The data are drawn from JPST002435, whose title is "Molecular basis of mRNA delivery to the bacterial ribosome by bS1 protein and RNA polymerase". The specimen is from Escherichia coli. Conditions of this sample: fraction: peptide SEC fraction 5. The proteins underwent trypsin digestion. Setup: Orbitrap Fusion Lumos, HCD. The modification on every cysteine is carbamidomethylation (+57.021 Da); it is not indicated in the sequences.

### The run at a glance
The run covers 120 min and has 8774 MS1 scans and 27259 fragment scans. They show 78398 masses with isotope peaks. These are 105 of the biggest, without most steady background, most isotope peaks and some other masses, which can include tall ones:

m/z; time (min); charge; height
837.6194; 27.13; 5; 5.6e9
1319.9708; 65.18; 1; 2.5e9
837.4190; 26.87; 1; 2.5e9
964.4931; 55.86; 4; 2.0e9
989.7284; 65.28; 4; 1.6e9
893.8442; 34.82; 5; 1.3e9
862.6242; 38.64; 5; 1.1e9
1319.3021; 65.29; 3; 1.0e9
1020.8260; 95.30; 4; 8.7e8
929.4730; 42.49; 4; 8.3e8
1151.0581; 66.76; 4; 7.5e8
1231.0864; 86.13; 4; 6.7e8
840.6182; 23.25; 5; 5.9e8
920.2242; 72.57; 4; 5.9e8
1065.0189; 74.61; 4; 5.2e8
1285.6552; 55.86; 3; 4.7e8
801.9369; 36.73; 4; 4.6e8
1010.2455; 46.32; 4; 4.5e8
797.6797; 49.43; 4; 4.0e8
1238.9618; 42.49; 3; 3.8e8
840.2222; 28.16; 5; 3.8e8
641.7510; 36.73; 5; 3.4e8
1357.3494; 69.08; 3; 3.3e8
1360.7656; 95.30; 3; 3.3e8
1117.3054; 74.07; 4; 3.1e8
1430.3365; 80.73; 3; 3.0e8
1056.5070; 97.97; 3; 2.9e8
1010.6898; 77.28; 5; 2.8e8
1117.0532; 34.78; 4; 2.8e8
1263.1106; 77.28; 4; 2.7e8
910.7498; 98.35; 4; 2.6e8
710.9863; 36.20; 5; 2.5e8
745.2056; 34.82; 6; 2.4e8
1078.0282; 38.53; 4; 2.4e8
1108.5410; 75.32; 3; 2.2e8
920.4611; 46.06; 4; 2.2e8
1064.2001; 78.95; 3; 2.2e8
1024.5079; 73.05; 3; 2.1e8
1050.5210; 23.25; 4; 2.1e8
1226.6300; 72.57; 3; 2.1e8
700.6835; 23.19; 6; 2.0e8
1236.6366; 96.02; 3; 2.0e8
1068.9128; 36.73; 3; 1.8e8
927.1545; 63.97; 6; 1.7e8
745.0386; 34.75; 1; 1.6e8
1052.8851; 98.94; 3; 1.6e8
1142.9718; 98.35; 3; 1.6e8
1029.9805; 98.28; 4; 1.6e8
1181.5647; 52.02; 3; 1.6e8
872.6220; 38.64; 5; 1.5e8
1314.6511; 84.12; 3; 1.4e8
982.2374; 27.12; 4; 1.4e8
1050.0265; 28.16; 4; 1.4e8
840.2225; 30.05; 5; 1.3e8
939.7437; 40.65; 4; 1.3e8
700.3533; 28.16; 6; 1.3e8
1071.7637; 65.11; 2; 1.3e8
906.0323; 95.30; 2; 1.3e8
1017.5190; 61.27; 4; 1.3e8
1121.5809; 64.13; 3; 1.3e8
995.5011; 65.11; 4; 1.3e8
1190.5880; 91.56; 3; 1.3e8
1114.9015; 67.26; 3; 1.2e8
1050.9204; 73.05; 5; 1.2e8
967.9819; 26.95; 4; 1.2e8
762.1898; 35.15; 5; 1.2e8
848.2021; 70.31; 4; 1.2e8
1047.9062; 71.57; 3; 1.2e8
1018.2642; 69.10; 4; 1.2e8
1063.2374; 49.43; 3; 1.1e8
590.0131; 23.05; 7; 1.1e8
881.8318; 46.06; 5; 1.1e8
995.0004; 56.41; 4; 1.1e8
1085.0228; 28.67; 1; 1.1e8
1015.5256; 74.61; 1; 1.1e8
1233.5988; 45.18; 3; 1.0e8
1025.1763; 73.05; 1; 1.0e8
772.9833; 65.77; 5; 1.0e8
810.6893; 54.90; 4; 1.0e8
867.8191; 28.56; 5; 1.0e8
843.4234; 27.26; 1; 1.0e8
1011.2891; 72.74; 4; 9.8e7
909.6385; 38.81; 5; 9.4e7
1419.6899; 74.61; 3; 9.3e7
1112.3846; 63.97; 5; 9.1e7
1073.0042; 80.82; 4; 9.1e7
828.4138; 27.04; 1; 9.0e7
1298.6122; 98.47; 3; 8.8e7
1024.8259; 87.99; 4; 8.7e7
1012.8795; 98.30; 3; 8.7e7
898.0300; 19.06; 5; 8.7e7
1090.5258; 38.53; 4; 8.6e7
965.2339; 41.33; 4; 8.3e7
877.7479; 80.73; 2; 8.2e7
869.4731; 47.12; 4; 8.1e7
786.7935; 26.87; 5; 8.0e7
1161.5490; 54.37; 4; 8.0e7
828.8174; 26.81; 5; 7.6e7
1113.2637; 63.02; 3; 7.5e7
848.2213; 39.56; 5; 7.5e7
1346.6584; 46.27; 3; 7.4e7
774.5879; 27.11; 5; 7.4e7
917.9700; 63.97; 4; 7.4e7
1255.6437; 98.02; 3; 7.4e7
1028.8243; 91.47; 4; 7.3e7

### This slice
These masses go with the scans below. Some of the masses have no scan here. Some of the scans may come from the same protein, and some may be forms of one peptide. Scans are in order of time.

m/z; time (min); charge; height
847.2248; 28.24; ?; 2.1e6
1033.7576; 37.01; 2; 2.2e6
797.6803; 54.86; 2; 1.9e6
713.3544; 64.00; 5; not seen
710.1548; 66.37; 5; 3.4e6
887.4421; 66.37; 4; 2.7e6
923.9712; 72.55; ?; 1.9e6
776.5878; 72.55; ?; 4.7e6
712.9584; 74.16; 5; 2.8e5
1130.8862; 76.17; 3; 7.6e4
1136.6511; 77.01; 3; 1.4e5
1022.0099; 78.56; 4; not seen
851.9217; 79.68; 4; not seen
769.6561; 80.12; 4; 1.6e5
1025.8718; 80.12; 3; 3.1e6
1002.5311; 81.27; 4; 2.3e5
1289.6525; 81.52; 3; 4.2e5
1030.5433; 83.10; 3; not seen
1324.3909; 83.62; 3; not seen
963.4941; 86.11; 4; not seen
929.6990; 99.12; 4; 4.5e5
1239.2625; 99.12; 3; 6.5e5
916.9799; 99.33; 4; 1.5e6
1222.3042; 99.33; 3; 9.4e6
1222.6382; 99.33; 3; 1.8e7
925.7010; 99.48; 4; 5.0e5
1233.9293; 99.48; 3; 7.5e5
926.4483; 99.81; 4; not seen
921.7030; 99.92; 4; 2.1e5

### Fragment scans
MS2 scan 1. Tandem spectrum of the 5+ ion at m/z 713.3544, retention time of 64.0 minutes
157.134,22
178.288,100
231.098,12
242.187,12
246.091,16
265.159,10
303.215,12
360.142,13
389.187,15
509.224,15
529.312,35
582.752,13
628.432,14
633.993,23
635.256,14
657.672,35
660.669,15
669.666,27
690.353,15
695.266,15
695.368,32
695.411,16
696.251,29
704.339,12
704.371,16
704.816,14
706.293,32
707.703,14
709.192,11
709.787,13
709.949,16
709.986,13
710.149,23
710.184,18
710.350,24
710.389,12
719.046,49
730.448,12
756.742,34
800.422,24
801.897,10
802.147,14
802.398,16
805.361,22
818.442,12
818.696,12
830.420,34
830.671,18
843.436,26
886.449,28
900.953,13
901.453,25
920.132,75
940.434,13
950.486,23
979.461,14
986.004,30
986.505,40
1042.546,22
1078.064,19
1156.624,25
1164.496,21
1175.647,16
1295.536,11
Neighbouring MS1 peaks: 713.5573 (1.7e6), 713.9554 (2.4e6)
Ions assigned:
- 303.215: y2
- 529.312: y4
- 265.159: y4++
- 900.953: y14++
- 950.486: y15++
- 633.993: y15+++
- 986.004: y16++
- 657.672: y16+++
- 1042.546: y17++
- 695.368: y17+++
- 1078.064: y18++
- 719.046: y18+++
- 756.742: y19+++
- 800.422: y20+++
- 843.436: y21+++
- 886.449: y22+++
- 920.132: y23+++
- 246.091: b2
- 635.256: b5
- 706.293: b6
- 805.361: b7
- 1164.496: b10
- 1295.536: b11
- 709.949: prec-NH3^5
- 231.098: int TE
- 360.142: int TEE
- 710.149: prec-NH3^5 isotope
- 710.350: prec-NH3^5 2nd isotope
- 901.453: y14++ isotope
- 986.505: y16++ isotope
Sequences that fit:
* MNLEM(ox)AVTEEMLAIAVETKPHFCCLVPEKR, fairly confident
* M(ox)NLEMAVTEEMLAIAVETKPHFCCLVPEKR, doubtful
Positional isomers that this scan does not fully resolve.
From: Pyridoxine 5'-phosphate synthase (pdxJ, P0A795)

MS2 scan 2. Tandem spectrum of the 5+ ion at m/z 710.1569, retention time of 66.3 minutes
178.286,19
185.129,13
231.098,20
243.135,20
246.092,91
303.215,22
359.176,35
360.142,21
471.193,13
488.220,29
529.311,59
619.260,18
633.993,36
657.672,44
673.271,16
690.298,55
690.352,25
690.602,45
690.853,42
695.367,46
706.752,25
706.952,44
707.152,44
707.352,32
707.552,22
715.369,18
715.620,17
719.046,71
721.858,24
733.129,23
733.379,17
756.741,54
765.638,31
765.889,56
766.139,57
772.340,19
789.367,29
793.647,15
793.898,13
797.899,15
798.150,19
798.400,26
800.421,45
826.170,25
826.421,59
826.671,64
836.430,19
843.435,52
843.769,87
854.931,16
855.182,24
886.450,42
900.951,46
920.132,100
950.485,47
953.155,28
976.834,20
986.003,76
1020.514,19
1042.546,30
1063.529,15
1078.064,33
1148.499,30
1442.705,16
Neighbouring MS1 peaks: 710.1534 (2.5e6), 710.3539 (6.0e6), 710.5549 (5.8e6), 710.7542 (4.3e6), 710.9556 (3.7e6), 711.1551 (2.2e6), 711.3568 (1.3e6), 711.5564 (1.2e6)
Relative to scan 1, this peptide measures about 15.99 Da lighter. The peaks in common include that scan's y17+++, y18++, y18+++, y19+++, y20+++, y21+++, y22+++ and y23+++. Moved by the same mass: that scan's b5 to 619.260, b6 to 690.298, b7 to 789.367, b10 to 1148.499.
Ions assigned:
- 303.215: y2
- 529.311: y4
- 1442.705: y11
- 721.858: y11++
- 836.430: y13++
- 900.951: y14++
- 950.485: y15++
- 633.993: y15+++
- 986.003: y16++
- 657.672: y16+++
- 1042.546: y17++
- 695.367: y17+++
- 1078.064: y18++
- 719.046: y18+++
- 756.741: y19+++
- 800.421: y20+++
- 843.435: y21+++
- 886.450: y22+++
- 920.132: y23+++
- 953.155: y24+++
- 976.834: y25+++
- 1020.514: y26+++
- 1063.529: y27+++
- 246.092: b2
- 359.176: b3
- 488.220: b4
- 619.260: b5
- 690.298: b6
- 789.367: b7
- 1148.499: b10
- 471.193: b4-NH3
- 673.271: b6-NH3
- 772.340: b7-NH3
- 706.752: prec-NH3^5
- 185.129: int LA
- 231.098: int TE
- 243.135: int LE
- 360.142: int TEE
- 706.952: prec-NH3^5 isotope
- 707.152: prec-NH3^5 2nd isotope
- 707.352: prec-NH3^5 3rd isotope
- 843.769: y21+++ isotope
Sequences that fit:
* MNLEMAVTEEMLAIAVETKPHFCCLVPEKR, confident
From: Pyridoxine 5'-phosphate synthase (pdxJ, P0A795)

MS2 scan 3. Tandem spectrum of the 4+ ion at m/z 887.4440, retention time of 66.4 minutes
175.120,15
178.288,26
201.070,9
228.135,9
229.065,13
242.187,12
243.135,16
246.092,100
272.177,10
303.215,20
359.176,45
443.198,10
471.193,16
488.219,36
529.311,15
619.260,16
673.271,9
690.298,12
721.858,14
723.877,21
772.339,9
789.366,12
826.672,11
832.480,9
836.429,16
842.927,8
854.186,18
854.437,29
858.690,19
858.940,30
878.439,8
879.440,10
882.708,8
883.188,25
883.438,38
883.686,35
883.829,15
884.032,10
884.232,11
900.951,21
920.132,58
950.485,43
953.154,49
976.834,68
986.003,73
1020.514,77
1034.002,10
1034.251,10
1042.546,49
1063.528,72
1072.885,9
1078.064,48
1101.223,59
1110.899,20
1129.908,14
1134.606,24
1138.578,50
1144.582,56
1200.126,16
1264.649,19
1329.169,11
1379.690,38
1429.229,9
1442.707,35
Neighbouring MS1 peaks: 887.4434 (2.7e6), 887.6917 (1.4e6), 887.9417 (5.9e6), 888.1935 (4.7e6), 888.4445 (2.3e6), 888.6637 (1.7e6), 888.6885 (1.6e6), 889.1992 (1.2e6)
The same neutral mass as scan 2, in a different charge state and at about the same time. Shared peaks include scan 2's y16++, y17++, y18++, y23+++, y24+++, y25+++, y26+++ and y27+++.
Ions assigned:
- 175.120: y1
- 303.215: y2
- 529.311: y4
- 1442.707: y11
- 721.858: y11++
- 836.429: y13++
- 900.951: y14++
- 950.485: y15++
- 986.003: y16++
- 1042.546: y17++
- 1078.064: y18++
- 1134.606: y19++
- 1200.126: y20++
- 1264.649: y21++
- 1329.169: y22++
- 1379.690: y23++
- 920.132: y23+++
- 1429.229: y24++
- 953.154: y24+++
- 976.834: y25+++
- 1020.514: y26+++
- 1063.528: y27+++
- 1101.223: y28+++
- 246.092: b2
- 359.176: b3
- 488.219: b4
- 619.260: b5
- 690.298: b6
- 789.366: b7
- 229.065: b2-NH3
- 471.193: b4-NH3
- 673.271: b6-NH3
- 772.339: b7-NH3
- 883.188: prec-NH3++++
- 228.135: int NL
- 243.135: int LE
- 883.438: prec-NH3++++ isotope
- 883.686: prec-NH3++++ 2nd isotope
Sequences that fit:
* MNLEMAVTEEMLAIAVETKPHFCCLVPEKR, confident
From: Pyridoxine 5'-phosphate synthase (pdxJ, P0A795)

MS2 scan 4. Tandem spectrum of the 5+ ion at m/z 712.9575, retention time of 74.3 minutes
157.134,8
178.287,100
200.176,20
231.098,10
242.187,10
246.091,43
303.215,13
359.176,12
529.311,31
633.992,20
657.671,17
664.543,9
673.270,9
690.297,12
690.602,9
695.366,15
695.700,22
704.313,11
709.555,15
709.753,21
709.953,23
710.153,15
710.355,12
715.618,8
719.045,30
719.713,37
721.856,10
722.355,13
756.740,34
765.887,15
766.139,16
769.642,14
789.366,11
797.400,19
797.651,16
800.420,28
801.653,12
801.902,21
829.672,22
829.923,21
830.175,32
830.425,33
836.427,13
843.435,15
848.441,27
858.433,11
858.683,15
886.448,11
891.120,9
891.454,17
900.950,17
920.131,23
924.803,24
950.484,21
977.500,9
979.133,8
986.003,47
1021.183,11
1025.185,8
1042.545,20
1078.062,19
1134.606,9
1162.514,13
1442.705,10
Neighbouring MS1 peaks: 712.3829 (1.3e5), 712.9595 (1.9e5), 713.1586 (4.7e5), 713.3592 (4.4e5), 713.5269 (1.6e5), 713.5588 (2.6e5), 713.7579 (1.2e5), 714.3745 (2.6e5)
Ions assigned:
- 303.215: y2
- 529.311: y4
- 1442.705: y11
- 721.856: y11++
- 836.427: y13++
- 900.950: y14++
- 950.484: y15++
- 633.992: y15+++
- 986.003: y16++
- 657.671: y16+++
- 1042.545: y17++
- 695.366: y17+++
- 1078.062: y18++
- 719.045: y18+++
- 1134.606: y19++
- 756.740: y19+++
- 800.420: y20+++
- 843.435: y21+++
- 891.120: y22+++
- 924.803: y23+++
- 1025.185: y26+++
- 246.091: b2
- 359.176: b3
- 690.297: b6
- 789.366: b7
- 1162.514: b10
- 673.270: b6-NH3
- 709.555: prec-NH3^5
- 231.098: int ET
- 695.700: y17+++ isotope
- 709.753: prec-NH3^5 isotope
- 709.953: prec-NH3^5 2nd isotope
- 710.153: prec-NH3^5 3rd isotope
- 722.355: y11++ isotope
- 891.454: y22+++ isotope
Sequences that fit:
* MNLEMAVTE(me)EMLAIAVETKPHFCCLVPEKR, tentative
* MNLEMAVTEE(me)MLAIAVETKPHFCCLVPEKR, tentative
Positional isomers that this scan does not fully resolve.
From: Pyridoxine 5'-phosphate synthase (pdxJ, P0A795)

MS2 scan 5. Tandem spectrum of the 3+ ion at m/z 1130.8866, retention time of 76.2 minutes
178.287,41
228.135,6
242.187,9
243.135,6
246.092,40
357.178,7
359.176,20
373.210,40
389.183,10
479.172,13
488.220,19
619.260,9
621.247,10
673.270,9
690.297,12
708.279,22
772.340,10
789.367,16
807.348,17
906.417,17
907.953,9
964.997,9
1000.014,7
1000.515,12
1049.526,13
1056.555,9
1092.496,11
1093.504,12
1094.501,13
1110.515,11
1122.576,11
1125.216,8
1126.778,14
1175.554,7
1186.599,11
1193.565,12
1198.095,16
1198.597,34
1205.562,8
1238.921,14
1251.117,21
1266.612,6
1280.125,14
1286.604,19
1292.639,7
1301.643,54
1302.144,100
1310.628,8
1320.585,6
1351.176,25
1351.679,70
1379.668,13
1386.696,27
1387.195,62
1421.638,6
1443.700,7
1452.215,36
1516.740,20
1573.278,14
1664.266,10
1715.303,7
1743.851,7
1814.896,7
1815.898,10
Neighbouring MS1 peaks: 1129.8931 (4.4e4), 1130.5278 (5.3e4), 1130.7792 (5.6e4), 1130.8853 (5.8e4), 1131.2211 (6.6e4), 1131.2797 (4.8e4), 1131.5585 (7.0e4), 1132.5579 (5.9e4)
Compared with scan 3, the neutral mass is about 156.11 Da lighter. Recurring here: scan 3's b2, b3, b4, b5, b6 and b7. Shifted by that mass, divided by the ion's charge: that scan's y4 to 373.210 (y3 here), y11 to 1286.604 (y10 here), y16++ to 907.953 (y15++ here), y18++ to 1000.014 (y17++ here), y19++ to 1056.555 (y18++ here).
Ions assigned:
- 373.210: y3
- 1286.604: y10
- 1743.851: y14
- 1814.896: y15
- 907.953: y15++
- 1000.014: y17++
- 1056.555: y18++
- 1186.599: y20++
- 1251.117: y21++
- 1301.643: y22++
- 1351.176: y23++
- 1386.696: y24++
- 1452.215: y25++
- 1516.740: y26++
- 1573.278: y27++
- 246.092: b2
- 359.176: b3
- 488.220: b4
- 619.260: b5
- 690.297: b6
- 789.367: b7
- 1292.639: y22-H2O++
- 1443.700: y25-NH3++
- 673.270: b6-NH3
- 772.340: b7-NH3
- 1125.216: prec-NH3+++
- 228.135: int NL
- 243.135: int LE
- 357.178: int NLE
- 1000.515: y17++ isotope
- 1302.144: y22++ isotope
- 1351.679: y23++ isotope
- 1387.195: y24++ isotope
- 1815.898: y15 isotope
Sequences that fit:
* MNLEMAVTEEMLAIAVETKPHFCCLVPEK, confident
From: Pyridoxine 5'-phosphate synthase (pdxJ, P0A795)

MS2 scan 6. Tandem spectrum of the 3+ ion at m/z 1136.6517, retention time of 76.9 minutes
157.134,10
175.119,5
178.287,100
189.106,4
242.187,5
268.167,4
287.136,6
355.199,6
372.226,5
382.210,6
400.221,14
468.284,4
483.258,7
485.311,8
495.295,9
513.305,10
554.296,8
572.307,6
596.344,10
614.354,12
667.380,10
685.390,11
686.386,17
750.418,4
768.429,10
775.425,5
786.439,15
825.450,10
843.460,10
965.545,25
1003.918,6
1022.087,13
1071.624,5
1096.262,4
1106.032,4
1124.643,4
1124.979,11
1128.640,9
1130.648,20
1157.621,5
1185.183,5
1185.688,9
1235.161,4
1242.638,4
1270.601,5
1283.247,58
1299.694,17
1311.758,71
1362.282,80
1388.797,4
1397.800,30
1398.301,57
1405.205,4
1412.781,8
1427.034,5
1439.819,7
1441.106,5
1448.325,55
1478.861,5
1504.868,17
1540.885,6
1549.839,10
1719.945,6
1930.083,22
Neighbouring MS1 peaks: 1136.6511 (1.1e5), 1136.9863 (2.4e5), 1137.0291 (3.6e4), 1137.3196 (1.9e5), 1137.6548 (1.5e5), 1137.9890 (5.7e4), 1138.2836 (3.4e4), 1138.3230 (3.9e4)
Ions assigned:
- 175.119: y1
- 686.386: y6
- 1157.621: y10
- 1299.694: y12
- 1412.781: y13
- 1549.839: y14
- 775.425: y14++
- 1719.945: y16
- 1930.083: y18
- 965.545: y18++
- 1022.087: y19++
- 1071.624: y20++
- 1128.640: y21++
- 1185.183: y22++
- 1283.247: y24++
- 1311.758: y25++
- 1362.282: y26++
- 1397.800: y27++
- 1448.325: y28++
- 1504.868: y29++
- 400.221: b5
- 513.305: b6
- 614.354: b7
- 685.390: b8
- 786.439: b9
- 843.460: b10
- 1478.861: b16
- 572.307: y5-NH3
- 1388.797: y27-H2O++
- 1439.819: y28-NH3++
- 382.210: b5-H2O
- 495.295: b6-H2O
- 596.344: b7-H2O
- 667.380: b8-H2O
- 768.429: b9-H2O
- 825.450: b10-H2O
- 372.226: a5
- 485.311: a6
- 1130.648: prec-H2O+++
- 268.167: int PLG
- 287.136: int GSAA
- 355.199: int TGPV
- 1185.688: y22++ isotope
- 1398.301: y27++ isotope
Sequences that fit:
* LGSAALTATGPVLNVLPLGIHIAAQETLPELATR, confident
From: Enterobactin synthase component F (entF, P11454)

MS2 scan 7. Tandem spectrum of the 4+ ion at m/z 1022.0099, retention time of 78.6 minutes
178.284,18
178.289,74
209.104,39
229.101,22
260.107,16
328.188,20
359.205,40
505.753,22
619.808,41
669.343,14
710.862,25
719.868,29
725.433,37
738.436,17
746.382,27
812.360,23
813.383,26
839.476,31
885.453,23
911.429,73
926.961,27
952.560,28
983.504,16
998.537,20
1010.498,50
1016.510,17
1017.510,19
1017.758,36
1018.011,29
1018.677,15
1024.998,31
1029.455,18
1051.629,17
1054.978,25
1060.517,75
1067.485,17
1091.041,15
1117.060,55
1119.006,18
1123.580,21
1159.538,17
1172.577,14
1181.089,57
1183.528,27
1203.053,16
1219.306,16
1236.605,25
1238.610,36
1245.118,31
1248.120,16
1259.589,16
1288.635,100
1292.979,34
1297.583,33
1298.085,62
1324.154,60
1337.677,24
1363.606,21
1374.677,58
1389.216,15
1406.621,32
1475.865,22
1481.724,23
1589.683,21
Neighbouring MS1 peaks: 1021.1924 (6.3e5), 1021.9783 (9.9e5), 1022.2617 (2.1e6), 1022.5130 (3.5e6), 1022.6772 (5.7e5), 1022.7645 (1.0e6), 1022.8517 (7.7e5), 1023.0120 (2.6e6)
Ions assigned:
- 1024.998: y18++
- 1060.517: y19++
- 1117.060: y20++
- 1181.089: y21++
- 1245.118: y22++
- 1288.635: y23++
- 1324.154: y24++
- 1374.677: y25++
- 1481.724: y27++
- 1292.979: y35+++
- 209.104: b2
- 812.360: b7
- 911.429: b8
- 1010.498: b9
- 505.753: b9++
- 1123.580: b10
- 1238.610: b11
- 619.808: b11++
- 1337.677: b12
- 669.343: b12++
- 719.868: b13++
- 926.961: b17++
- 983.504: b18++
- 1172.577: y21-NH3++
- 1236.605: y22-NH3++
- 710.862: b13-H2O++
- 746.382: b14-H2O++
- 1017.510: prec-H2O++++
- 1017.758: prec-NH3++++
- 328.188: int DLV
- 1018.011: prec-NH3++++ isotope
Sequences that fit:
* AHPYDDLVVLDVTASQQLADQYLDFASHGFHVISANK, fairly confident
From: Bifunctional aspartokinase/homoserine dehydrogenase 2 (metL, P00562)

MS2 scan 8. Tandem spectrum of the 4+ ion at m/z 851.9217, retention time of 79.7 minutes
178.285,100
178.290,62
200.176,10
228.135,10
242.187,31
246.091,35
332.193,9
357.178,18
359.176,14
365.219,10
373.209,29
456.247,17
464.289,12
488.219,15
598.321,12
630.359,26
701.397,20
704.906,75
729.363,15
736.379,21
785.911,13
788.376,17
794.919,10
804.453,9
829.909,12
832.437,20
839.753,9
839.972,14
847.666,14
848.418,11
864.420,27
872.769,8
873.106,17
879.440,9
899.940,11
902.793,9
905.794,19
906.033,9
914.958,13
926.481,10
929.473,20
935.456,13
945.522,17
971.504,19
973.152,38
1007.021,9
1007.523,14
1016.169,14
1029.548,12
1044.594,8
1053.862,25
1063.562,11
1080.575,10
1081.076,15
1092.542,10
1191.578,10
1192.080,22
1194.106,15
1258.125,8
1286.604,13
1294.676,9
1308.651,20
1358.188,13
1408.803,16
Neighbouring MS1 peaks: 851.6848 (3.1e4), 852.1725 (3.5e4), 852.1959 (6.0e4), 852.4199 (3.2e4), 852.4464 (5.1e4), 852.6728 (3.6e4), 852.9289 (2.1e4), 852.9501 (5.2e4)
Relative to scan 5, the neutral mass is about 14.02 Da heavier. The peaks in common include scan 5's b2, b3, b4, y3 and y10. Moved by the same mass, divided by the ion's charge: scan 5's y15++ to 914.958, y17++ to 1007.021, y18++ to 1063.562, y21++ to 1258.125, y22++ to 1308.651.
Ions assigned:
- 373.209: y3
- 1286.604: y10
- 829.909: y13++
- 879.440: y14++
- 914.958: y15++
- 971.504: y16++
- 1007.021: y17++
- 1063.562: y18++
- 1258.125: y21++
- 1308.651: y22++
- 872.769: y22+++
- 1358.188: y23++
- 905.794: y23+++
- 929.473: y24+++
- 973.152: y25+++
- 1016.169: y26+++
- 1053.862: y27+++
- 246.091: b2
- 359.176: b3
- 488.219: b4
- 847.666: prec-NH3++++
- 357.178: int NLE
- 873.106: y22+++ isotope
- 1007.523: y17++ isotope
Sequences that fit:
* MNLEMAVTEEMLAIAVE(me)TKPHFCCLVPEK, leaning
* MNLEMAVTEEMLAIAVETK(me)PHFCCLVPEK, doubtful
Positional isomers that this scan does not fully resolve.
From: Pyridoxine 5'-phosphate synthase (pdxJ, P0A795)

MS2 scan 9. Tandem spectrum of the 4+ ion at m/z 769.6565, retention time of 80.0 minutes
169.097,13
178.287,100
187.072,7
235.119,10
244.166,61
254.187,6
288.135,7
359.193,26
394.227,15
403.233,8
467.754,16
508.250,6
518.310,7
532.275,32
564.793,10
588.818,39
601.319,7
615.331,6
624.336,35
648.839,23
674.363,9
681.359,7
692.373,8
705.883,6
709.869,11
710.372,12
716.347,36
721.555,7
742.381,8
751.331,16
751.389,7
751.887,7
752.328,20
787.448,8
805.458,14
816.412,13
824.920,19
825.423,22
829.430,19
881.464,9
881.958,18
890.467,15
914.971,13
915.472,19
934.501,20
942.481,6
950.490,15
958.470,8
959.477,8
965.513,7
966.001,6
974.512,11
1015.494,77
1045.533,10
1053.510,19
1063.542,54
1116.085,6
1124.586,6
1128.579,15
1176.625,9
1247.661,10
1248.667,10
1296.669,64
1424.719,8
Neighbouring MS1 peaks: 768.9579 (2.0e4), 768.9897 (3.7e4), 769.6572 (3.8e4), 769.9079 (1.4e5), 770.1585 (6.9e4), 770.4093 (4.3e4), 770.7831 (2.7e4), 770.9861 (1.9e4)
Ions assigned:
- 244.166: y2
- 359.193: y3
- 601.319: y5
- 716.347: y6
- 829.430: y7
- 958.470: y8
- 1015.494: y9
- 508.250: y9++
- 1128.579: y10
- 564.793: y10++
- 1296.669: y12
- 648.839: y12++
- 914.971: y17++
- 950.490: y18++
- 235.119: b2
- 518.310: b5
- 692.373: b7
- 805.458: b8
- 403.233: b8++
- 934.501: b9
- 467.754: b9++
- 1063.542: b10
- 532.275: b10++
- 1176.625: b11
- 588.818: b11++
- 1247.661: b12
- 624.336: b12++
- 681.359: b13++
- 709.869: b14++
- 890.467: b17++
- 974.512: b19++
- 674.363: b7-H2O
- 787.448: b8-H2O
- 394.227: b8-H2O++
- 1045.533: b10-H2O
- 615.331: b12-H2O++
- 751.389: b15-H2O++
- 824.920: b16-H2O++
- 881.464: b17-H2O++
- 881.958: b17-NH3++
- 965.513: b19-H2O++
- 966.001: b19-NH3++
- 169.097: int PA
- 187.072: int GE
- 710.372: b14++ isotope
- 751.887: b15-H2O++ isotope
- 825.423: b16-H2O++ isotope
- 915.472: y17++ isotope
- 959.477: y8 isotope
- 1248.667: b12 isotope
Sequences that fit:
* HPLAVSSLEELANGTFLPAIGEIDELDPK, confident
From: 2-oxoglutarate dehydrogenase E1 component (sucA, P0AFG5)

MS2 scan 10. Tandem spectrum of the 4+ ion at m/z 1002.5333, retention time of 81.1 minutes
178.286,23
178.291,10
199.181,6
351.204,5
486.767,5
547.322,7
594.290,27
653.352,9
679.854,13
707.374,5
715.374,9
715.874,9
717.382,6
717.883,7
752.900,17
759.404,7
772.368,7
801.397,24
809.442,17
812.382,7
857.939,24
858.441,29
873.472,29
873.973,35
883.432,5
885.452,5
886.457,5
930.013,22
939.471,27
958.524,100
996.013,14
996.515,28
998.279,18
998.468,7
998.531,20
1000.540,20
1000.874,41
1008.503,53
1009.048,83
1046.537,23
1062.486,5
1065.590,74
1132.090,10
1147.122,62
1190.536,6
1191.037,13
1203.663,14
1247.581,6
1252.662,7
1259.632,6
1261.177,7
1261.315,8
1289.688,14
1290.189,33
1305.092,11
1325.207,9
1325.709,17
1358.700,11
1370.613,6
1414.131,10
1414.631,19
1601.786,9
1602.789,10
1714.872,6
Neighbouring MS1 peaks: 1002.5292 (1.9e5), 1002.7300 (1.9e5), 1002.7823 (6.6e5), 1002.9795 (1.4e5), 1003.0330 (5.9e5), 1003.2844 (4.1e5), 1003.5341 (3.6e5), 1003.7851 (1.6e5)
Ions assigned:
- 547.322: y5
- 759.404: y7
- 486.767: y9++
- 653.352: y12++
- 717.382: y13++
- 752.900: y14++
- 809.442: y15++
- 873.472: y16++
- 930.013: y17++
- 958.524: y18++
- 1009.048: y19++
- 1065.590: y20++
- 1147.122: y21++
- 1203.663: y22++
- 1261.177: y23++
- 1289.688: y24++
- 1325.207: y25++
- 1000.540: y29+++
- 812.382: b7
- 1008.503: b9
- 1259.632: b12
- 1358.700: b13
- 679.854: b13++
- 715.374: b14++
- 1601.786: b16
- 801.397: b16++
- 1714.872: b17
- 857.939: b17++
- 939.471: b18++
- 996.013: b19++
- 1046.537: b20++
- 1252.662: y23-NH3++
- 199.181: a2
- 998.279: prec-NH3++++
- 351.204: int VPPG
- 715.874: b14++ isotope
- 717.883: y13++ isotope
- 858.441: b17++ isotope
- 873.973: y16++ isotope
- 996.515: b19++ isotope
- 998.531: prec-NH3++++ isotope
- 1000.874: y29+++ isotope
- 1290.189: y24++ isotope
- 1325.709: y25++ isotope
- 1602.789: b16 isotope
Sequences that fit:
* ILDAMMHPVPPGVAGDLYLTGIQLAQGYLGRPDLTASR, confident
From: Enterobactin synthase component F (entF, P11454)

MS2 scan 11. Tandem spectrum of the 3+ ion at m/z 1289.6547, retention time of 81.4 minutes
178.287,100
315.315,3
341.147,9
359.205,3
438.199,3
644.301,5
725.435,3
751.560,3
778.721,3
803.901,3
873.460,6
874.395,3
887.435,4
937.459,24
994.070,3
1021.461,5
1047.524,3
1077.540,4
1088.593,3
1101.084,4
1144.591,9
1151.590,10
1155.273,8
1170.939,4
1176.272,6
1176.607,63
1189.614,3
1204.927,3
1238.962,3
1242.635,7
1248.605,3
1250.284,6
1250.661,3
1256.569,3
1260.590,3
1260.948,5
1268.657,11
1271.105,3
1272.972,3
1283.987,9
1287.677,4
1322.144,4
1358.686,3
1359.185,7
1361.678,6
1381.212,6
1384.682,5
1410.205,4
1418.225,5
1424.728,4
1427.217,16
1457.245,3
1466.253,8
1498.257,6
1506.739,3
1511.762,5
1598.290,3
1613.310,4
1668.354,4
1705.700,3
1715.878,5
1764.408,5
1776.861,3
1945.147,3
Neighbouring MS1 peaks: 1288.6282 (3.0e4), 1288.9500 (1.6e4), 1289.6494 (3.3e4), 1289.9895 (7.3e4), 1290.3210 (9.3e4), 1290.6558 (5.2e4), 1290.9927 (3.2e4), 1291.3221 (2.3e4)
Ions assigned:
- 937.459: y8
- 1151.590: y10
- 1250.661: y11
- 341.147: b4
- 438.199: b5
- 1384.682: b13
- 1358.686: b26++
- 873.460: y8-CH4SO
- 1283.987: prec-NH3+++
- 1359.185: b26++ isotope
Sequences that fit:
* GPGEPPPTLFDYLPADGLLVVDESHVTIPQIGGM(ox)YR, tentative
From: UvrABC system protein B (uvrB, P0A8F9), if the peptide is right

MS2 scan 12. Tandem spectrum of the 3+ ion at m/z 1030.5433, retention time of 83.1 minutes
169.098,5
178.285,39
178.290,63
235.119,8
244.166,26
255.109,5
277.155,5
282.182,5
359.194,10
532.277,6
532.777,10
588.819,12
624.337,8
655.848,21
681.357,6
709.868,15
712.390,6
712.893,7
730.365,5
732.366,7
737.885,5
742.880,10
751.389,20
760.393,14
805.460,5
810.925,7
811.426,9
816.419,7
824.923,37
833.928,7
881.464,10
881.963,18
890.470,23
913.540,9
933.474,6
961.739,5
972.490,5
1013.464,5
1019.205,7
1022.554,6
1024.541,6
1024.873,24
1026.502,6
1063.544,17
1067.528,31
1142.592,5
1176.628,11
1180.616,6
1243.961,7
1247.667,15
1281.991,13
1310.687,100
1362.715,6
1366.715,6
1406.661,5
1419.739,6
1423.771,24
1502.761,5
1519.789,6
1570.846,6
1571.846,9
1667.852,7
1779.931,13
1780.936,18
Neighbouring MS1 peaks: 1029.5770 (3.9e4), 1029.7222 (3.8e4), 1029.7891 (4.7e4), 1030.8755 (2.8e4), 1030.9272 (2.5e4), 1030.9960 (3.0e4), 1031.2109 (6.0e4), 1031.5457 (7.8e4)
Ions assigned: nothing assigned
Sequences that fit: none found

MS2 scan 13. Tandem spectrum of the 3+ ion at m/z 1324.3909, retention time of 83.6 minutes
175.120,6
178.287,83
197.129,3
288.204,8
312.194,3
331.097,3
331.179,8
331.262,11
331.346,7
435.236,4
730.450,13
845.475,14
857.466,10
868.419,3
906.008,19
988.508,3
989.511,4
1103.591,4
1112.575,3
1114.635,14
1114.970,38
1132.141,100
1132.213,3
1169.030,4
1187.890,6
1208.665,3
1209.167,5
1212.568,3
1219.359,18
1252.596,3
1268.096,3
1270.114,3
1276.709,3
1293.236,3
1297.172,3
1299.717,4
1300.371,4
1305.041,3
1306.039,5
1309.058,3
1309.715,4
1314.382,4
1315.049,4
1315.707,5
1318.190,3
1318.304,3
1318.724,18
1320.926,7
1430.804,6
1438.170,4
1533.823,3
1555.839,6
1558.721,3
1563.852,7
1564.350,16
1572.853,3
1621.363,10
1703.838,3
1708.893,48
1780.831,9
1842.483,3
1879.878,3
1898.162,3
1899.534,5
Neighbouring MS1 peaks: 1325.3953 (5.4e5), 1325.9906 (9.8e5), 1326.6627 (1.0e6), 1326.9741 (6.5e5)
Ions assigned:
- 175.120: y1
- 288.204: y2
- 730.450: y6
- 845.475: y7
- 1555.839: y14
- 906.008: y16++
- 1132.141: y20++
- 1112.575: b11
- 1708.893: b17
- 1208.665: b23++
- 1563.852: b30++
- 1621.363: b31++
- 1842.483: b35++
- 1318.724: prec-NH3+++
- 197.129: int PV
- 1209.167: b23++ isotope
- 1564.350: b30++ isotope
Sequences that fit:
* SGGDVVDQVVRPTGLLDPIIEVRPVATQVDDLLSEIR, tentative
From: UvrABC system protein B (uvrB, P0A8F9), if the peptide is right

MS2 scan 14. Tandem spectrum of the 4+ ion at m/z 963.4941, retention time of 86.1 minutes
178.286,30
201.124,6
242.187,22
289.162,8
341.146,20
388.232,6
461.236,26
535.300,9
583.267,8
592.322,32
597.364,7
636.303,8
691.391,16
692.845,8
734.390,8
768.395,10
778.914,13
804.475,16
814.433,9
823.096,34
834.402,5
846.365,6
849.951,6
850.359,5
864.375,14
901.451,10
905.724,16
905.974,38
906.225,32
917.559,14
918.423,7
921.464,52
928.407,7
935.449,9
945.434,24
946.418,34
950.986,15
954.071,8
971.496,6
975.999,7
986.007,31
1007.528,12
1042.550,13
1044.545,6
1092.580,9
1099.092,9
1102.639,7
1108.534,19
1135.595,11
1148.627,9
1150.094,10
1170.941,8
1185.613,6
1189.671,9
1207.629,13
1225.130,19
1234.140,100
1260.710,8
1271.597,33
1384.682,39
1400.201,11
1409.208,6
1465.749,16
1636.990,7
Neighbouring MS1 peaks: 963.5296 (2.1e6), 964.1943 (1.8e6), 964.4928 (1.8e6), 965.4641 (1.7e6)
Ions assigned:
- 583.267: y5
- 921.464: y8
- 461.236: y8++
- 1135.595: y10
- 901.451: y16++
- 950.986: y17++
- 1007.528: y18++
- 1092.580: y20++
- 1150.094: y21++
- 1185.613: y22++
- 1234.140: y23++
- 823.096: y23+++
- 1170.941: y32+++
- 341.146: b4
- 1108.534: b11
- 1271.597: b12
- 1384.682: b13
- 1409.208: b27++
- 1465.749: b28++
- 1225.130: y23-H2O++
- 1400.201: b27-H2O++
- 201.124: int VT
Sequences that fit:
* GPGEPPPTLFDYLPADGLLVVDESHVTIPQIGGMYR, fairly confident
From: UvrABC system protein B (uvrB, P0A8F9)

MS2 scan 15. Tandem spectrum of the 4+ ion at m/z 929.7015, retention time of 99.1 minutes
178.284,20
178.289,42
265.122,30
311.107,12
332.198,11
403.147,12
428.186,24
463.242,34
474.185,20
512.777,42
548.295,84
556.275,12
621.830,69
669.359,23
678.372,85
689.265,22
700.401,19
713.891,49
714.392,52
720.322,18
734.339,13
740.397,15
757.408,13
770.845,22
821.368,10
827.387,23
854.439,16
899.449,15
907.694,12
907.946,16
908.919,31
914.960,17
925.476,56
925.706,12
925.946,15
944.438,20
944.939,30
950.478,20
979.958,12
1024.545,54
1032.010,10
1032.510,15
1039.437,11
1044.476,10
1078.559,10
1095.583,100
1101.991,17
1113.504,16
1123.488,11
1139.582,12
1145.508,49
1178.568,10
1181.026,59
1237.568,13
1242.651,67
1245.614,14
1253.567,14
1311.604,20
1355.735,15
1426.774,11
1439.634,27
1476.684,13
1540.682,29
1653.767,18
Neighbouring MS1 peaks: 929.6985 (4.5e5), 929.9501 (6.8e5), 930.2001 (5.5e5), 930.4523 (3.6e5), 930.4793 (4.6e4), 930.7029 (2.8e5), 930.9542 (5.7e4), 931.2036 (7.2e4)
Ions assigned:
- 265.122: y2
- 428.186: y3
- 689.265: y6
- 1039.437: y9
- 1253.567: y11
- 1439.634: y13
- 720.322: y13++
- 1540.682: y14
- 770.845: y14++
- 1653.767: y15
- 827.387: y15++
- 908.919: y16++
- 944.438: y17++
- 979.958: y18++
- 1044.476: y19++
- 1101.991: y20++
- 1145.508: y21++
- 1181.026: y22++
- 1237.568: y23++
- 556.275: b6
- 669.359: b7
- 740.397: b8
- 854.439: b9
- 925.476: b10
- 1024.545: b11
- 1095.583: b12
- 1242.651: b13
- 1355.735: b14
- 1426.774: b15
- 1476.684: y14-CH4SO
- 1113.504: y21-CH4SO++
- 1078.559: b12-NH3
- 311.107: int M(ox)Y
- 332.198: int AFL
- 403.147: int ASDE
- 944.939: y17++ isotope
Sequences that fit:
* LGGAQEIANAVAFLASDEAAYITGETLHVNGGM(ox)YM(ox)V, confident
From: 3-oxoacyl-[acyl-carrier-protein] reductase FabG (fabG, P0AEK2)

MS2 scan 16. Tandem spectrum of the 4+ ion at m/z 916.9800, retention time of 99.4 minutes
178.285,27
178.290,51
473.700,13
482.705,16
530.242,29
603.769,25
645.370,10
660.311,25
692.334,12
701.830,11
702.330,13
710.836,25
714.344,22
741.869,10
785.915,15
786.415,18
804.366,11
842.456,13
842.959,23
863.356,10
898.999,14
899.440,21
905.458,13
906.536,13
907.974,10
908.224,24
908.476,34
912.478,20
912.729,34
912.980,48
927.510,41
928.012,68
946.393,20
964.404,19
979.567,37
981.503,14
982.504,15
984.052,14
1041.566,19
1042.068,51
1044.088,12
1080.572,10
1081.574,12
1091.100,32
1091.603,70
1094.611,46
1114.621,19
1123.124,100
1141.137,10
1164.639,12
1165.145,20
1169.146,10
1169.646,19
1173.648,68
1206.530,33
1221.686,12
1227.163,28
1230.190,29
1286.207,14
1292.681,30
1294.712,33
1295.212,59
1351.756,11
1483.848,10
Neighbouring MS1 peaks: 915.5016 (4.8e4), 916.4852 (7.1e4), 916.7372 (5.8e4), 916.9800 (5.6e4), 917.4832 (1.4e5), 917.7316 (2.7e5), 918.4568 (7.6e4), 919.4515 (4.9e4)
Ions assigned:
- 645.370: y6
- 1094.611: y10
- 1483.848: y13
- 979.567: y17++
- 1044.088: y18++
- 1123.124: y20++
- 1173.648: y21++
- 1230.190: y22++
- 1294.712: y23++
- 863.356: b8
- 964.404: b9
- 1206.530: b11
- 1114.621: y20-NH3++
- 1164.639: y21-H2O++
- 1165.145: y21-NH3++
- 1221.686: y22-NH3++
- 1286.207: y23-NH3++
- 946.393: b9-H2O
- 912.478: prec-H2O++++
- 912.729: prec-NH3++++
- 912.980: prec-NH3++++ isotope
- 1295.212: y23++ isotope
Sequences that fit:
* QEASFDGQTLELTGTEFTLLYLLAQHLGQVVSR, fairly confident
From: Transcriptional regulatory protein CpxR (cpxR, P0AE89)

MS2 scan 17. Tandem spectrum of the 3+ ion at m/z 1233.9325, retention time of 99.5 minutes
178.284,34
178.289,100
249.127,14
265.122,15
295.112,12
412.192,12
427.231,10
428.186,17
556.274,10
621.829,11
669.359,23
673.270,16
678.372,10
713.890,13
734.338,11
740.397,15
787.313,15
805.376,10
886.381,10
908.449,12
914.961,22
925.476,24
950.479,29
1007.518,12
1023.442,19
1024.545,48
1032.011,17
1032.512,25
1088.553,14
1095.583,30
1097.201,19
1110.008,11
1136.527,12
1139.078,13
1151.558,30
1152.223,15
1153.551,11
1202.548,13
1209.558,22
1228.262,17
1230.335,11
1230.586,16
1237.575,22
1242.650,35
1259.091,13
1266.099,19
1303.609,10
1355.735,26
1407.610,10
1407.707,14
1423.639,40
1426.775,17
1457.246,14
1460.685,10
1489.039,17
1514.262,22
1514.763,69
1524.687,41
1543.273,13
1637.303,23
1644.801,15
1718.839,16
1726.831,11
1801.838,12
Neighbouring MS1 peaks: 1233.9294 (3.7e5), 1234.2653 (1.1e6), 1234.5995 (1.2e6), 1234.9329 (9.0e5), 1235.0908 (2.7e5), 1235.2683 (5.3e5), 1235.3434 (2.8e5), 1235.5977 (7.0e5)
Compared with scan 15, the neutral mass is about 16.00 Da lighter. Recurring here: that scan's b7, b8, b10, b11, b12, b13, b14 and b15. Shifted by that mass: scan 15's y2 to 249.127, y3 to 412.192, y6 to 673.270, y9 to 1023.442, y11 to 1237.575.
Ions assigned:
- 249.127: y2
- 412.192: y3
- 673.270: y6
- 787.313: y7
- 886.381: y8
- 1023.442: y9
- 1136.527: y10
- 1237.575: y11
- 1423.639: y13
- 1524.687: y14
- 427.231: b5
- 556.274: b6
- 669.359: b7
- 740.397: b8
- 925.476: b10
- 1024.545: b11
- 1095.583: b12
- 1242.650: b13
- 1355.735: b14
- 1426.775: b15
- 1407.707: b28++
- 1457.246: b29++
- 1514.262: b30++
- 1644.801: b33++
- 1460.685: y14-CH4SO
- 908.449: b10-NH3
- 1007.518: b11-NH3
- 1228.262: prec-NH3+++
- 295.112: int YM
- 1514.763: b30++ isotope
Sequences that fit:
* LGGAQEIANAVAFLASDEAAYITGETLHVNGGM(ox)YMV, leaning
* LGGAQEIANAVAFLASDEAAYITGETLHVNGGMYM(ox)V, doubtful
Positional isomers that this scan does not fully resolve.
From: 3-oxoacyl-[acyl-carrier-protein] reductase FabG (fabG, P0AEK2)

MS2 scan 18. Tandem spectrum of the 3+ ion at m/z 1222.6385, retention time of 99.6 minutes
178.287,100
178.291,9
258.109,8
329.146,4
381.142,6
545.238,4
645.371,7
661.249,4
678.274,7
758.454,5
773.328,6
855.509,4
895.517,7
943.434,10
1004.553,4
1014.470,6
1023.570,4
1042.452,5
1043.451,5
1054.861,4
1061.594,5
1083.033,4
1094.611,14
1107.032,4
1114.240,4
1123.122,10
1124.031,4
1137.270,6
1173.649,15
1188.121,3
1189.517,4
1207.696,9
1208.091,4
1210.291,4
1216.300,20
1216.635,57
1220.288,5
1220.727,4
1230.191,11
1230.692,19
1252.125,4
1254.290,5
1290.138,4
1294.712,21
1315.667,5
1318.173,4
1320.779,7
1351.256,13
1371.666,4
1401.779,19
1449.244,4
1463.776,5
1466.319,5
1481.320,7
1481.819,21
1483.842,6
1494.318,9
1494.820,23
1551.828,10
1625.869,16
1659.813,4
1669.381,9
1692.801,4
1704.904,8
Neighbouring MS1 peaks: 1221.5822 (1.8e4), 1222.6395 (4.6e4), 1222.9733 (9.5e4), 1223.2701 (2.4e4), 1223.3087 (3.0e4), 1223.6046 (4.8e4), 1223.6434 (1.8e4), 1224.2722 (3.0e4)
Ions assigned:
- 645.371: y6
- 758.454: y7
- 895.517: y8
- 1023.570: y9
- 1094.611: y10
- 1207.696: y11
- 1320.779: y12
- 1483.842: y13
- 855.509: y15++
- 1123.122: y20++
- 1173.649: y21++
- 1230.191: y22++
- 1294.712: y23++
- 1351.256: y24++
- 1401.779: y25++
- 1494.318: y27++
- 1551.828: y28++
- 258.109: b2
- 329.146: b3
- 678.274: b6
- 545.238: b5-H2O
- 661.249: b6-NH3
- 1216.300: prec-H2O+++
- 1216.635: prec-NH3+++
- 1230.692: y22++ isotope
- 1494.820: y27++ isotope
Sequences that fit:
* QEASFDGQTLELTGTEFTLLYLLAQHLGQVVSR as its M+1 isotope, leaning
* QEASFDGQ(deam)TLELTGTEFTLLYLLAQHLGQVVSR, doubtful
Deamidation and a 13C precursor both add about 1 Da.
From: Transcriptional regulatory protein CpxR (cpxR, P0AE89)

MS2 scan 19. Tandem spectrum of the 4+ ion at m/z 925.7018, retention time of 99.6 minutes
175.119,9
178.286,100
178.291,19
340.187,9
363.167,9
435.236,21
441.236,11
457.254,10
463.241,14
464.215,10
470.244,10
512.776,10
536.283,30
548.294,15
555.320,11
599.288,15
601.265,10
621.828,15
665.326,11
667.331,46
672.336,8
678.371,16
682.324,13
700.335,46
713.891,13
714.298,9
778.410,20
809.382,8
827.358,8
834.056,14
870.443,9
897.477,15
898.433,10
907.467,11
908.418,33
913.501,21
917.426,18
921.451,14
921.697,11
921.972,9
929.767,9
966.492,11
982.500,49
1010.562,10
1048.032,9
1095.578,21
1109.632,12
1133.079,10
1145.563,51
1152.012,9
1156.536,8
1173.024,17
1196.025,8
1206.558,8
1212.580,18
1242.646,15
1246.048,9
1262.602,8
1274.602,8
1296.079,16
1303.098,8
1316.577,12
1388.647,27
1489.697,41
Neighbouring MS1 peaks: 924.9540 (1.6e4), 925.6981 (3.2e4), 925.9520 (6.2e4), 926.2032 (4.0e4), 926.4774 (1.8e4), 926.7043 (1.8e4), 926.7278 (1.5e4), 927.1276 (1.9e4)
Ions assigned:
- 1173.024: y22++
- 1303.098: y24++
- 1095.578: b12
- 1242.646: b13
- 907.467: b10-H2O
- 921.451: prec-NH3++++
- 921.697: prec-NH3++++ isotope
Sequences that fit:
* LGGAQEIANAVAFLASDEAAYITGETLHVNGGM(ox)YMV, doubtful
* LGGAQEIANAVAFLASDEAAYITGETLHVNGGMYM(ox)V, doubtful
Positional isomers that this scan does not fully resolve.
From: 3-oxoacyl-[acyl-carrier-protein] reductase FabG (fabG, P0AEK2), if the peptide is right

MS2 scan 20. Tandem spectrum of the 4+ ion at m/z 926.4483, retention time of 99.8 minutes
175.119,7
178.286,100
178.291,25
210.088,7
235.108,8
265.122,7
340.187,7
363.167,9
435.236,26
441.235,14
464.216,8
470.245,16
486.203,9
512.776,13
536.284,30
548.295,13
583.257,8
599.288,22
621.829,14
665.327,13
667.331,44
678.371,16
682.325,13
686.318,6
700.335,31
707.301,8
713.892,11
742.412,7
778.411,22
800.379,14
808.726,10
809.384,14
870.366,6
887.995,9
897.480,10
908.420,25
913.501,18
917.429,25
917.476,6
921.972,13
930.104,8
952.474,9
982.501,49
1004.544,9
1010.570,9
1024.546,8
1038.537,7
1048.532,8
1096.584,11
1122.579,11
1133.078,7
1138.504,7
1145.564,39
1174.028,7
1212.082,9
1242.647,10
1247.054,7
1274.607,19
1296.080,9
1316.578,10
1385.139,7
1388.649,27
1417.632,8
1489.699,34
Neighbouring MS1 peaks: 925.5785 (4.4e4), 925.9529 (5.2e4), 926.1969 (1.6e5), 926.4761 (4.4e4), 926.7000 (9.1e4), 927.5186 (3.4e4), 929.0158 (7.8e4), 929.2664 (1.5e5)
Ions assigned:
- 265.122: y2
- 1388.649: y26++
- 1024.546: b11
- 1242.647: b13
Sequences that fit:
* LGGAQEIANAVAFLASDEAAYITGETLHVN(deam)GGMYM(ox)V as its M+2 isotope, tentative
From: 3-oxoacyl-[acyl-carrier-protein] reductase FabG (fabG, P0AEK2), if the peptide is right

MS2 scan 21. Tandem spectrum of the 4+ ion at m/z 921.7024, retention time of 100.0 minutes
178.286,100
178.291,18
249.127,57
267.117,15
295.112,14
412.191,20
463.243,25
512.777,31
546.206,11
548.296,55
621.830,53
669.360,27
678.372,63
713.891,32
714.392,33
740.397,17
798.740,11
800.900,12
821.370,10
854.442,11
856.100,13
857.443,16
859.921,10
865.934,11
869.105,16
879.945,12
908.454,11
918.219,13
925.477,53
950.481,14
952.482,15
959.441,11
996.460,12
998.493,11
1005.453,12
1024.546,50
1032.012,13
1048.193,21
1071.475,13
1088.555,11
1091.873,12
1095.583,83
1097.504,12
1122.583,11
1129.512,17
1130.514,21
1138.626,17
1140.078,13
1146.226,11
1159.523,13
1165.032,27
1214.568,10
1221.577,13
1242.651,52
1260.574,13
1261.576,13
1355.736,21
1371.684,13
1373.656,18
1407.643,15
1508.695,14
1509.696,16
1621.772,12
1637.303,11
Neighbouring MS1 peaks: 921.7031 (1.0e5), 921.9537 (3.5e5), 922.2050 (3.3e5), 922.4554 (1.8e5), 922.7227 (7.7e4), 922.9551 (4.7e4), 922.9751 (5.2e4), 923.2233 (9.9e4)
Relative to scan 15, the neutral mass is about 32.00 Da lighter. Shared peaks include that scan's b7, b8, b9, b10, b11, b12, b13 and b14. Moved by the same mass, divided by the ion's charge: scan 15's y11 to 1221.577, y13 to 1407.643, y14 to 1508.695, y15 to 1621.772, y21++ to 1129.512.
Ions assigned:
- 249.127: y2
- 412.191: y3
- 1221.577: y11
- 1407.643: y13
- 1508.695: y14
- 1621.772: y15
- 1129.512: y21++
- 1165.032: y22++
- 669.360: b7
- 740.397: b8
- 854.442: b9
- 925.477: b10
- 1024.546: b11
- 1095.583: b12
- 1242.651: b13
- 1355.736: b14
- 908.454: b10-NH3
- 1509.696: y14 isotope
Sequences that fit:
* LGGAQEIANAVAFLASDEAAYITGETLHVNGGMYMV, fairly confident
From: 3-oxoacyl-[acyl-carrier-protein] reductase FabG (fabG, P0AEK2)

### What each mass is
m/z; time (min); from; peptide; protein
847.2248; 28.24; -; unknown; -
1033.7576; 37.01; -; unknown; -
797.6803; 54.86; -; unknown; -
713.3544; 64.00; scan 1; MNLEM(ox)AVTEEMLAIAVETKPHFCCLVPEKR (site uncertain); pdxJ
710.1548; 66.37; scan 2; MNLEMAVTEEMLAIAVETKPHFCCLVPEKR; pdxJ
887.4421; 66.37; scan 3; MNLEMAVTEEMLAIAVETKPHFCCLVPEKR; pdxJ
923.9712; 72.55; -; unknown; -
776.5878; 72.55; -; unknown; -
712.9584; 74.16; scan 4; MNLEMAVTE(me)EMLAIAVETKPHFCCLVPEKR (site uncertain); pdxJ
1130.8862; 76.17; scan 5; MNLEMAVTEEMLAIAVETKPHFCCLVPEK; pdxJ
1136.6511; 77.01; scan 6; LGSAALTATGPVLNVLPLGIHIAAQETLPELATR; entF
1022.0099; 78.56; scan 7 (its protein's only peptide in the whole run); AHPYDDLVVLDVTASQQLADQYLDFASHGFHVISANK; metL (rests on one peptide)
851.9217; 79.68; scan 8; MNLEMAVTEEMLAIAVE(me)TKPHFCCLVPEK (site uncertain); pdxJ
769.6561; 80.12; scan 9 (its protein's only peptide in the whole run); HPLAVSSLEELANGTFLPAIGEIDELDPK; sucA (rests on one peptide)
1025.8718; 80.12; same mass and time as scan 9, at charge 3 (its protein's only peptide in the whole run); HPLAVSSLEELANGTFLPAIGEIDELDPK; sucA (rests on one peptide)
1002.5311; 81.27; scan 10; ILDAMMHPVPPGVAGDLYLTGIQLAQGYLGRPDLTASR; entF
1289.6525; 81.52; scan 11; GPGEPPPTLFDYLPADGLLVVDESHVTIPQIGGM(ox)YR (uncertain); uvrB, if the peptide is right
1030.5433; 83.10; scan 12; unknown; -
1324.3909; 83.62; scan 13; SGGDVVDQVVRPTGLLDPIIEVRPVATQVDDLLSEIR (uncertain); uvrB, if the peptide is right
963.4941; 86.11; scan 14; GPGEPPPTLFDYLPADGLLVVDESHVTIPQIGGMYR; uvrB
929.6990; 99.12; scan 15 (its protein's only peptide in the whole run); LGGAQEIANAVAFLASDEAAYITGETLHVNGGM(ox)YM(ox)V; fabG (rests on one peptide)
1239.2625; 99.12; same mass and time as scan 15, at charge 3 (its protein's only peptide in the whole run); LGGAQEIANAVAFLASDEAAYITGETLHVNGGM(ox)YM(ox)V; fabG (rests on one peptide)
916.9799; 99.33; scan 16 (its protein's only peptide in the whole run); QEASFDGQTLELTGTEFTLLYLLAQHLGQVVSR; cpxR (rests on one peptide)
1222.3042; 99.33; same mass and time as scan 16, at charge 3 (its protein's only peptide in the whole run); QEASFDGQTLELTGTEFTLLYLLAQHLGQVVSR; cpxR (rests on one peptide)
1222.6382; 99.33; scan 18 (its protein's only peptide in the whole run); QEASFDGQTLELTGTEFTLLYLLAQHLGQVVSR as its M+1 isotope (uncertain); cpxR (rests on one peptide)
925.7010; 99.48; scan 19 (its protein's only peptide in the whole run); LGGAQEIANAVAFLASDEAAYITGETLHVNGGM(ox)YMV (only a guess); fabG, if the peptide is right (rests on one peptide)
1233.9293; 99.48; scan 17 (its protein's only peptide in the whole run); LGGAQEIANAVAFLASDEAAYITGETLHVNGGM(ox)YMV (site uncertain); fabG (rests on one peptide)
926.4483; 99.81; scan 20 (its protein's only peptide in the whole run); LGGAQEIANAVAFLASDEAAYITGETLHVN(deam)GGMYM(ox)V as its M+2 isotope (uncertain); fabG, if the peptide is right (rests on one peptide)
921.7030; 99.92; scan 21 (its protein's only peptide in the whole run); LGGAQEIANAVAFLASDEAAYITGETLHVNGGMYMV; fabG (rests on one peptide)

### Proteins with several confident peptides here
- Scans 1, 2, 3, 4, 5 and 8: 2 peptides of Pyridoxine 5'-phosphate synthase (pdxJ, P0A795). These scans cover residues 69-98 of its 243 residues.
- Scans 6 and 10: 2 peptides of Enterobactin synthase component F (entF, P11454). These scans cover residues 279-312 and 786-823 of its 1293 residues.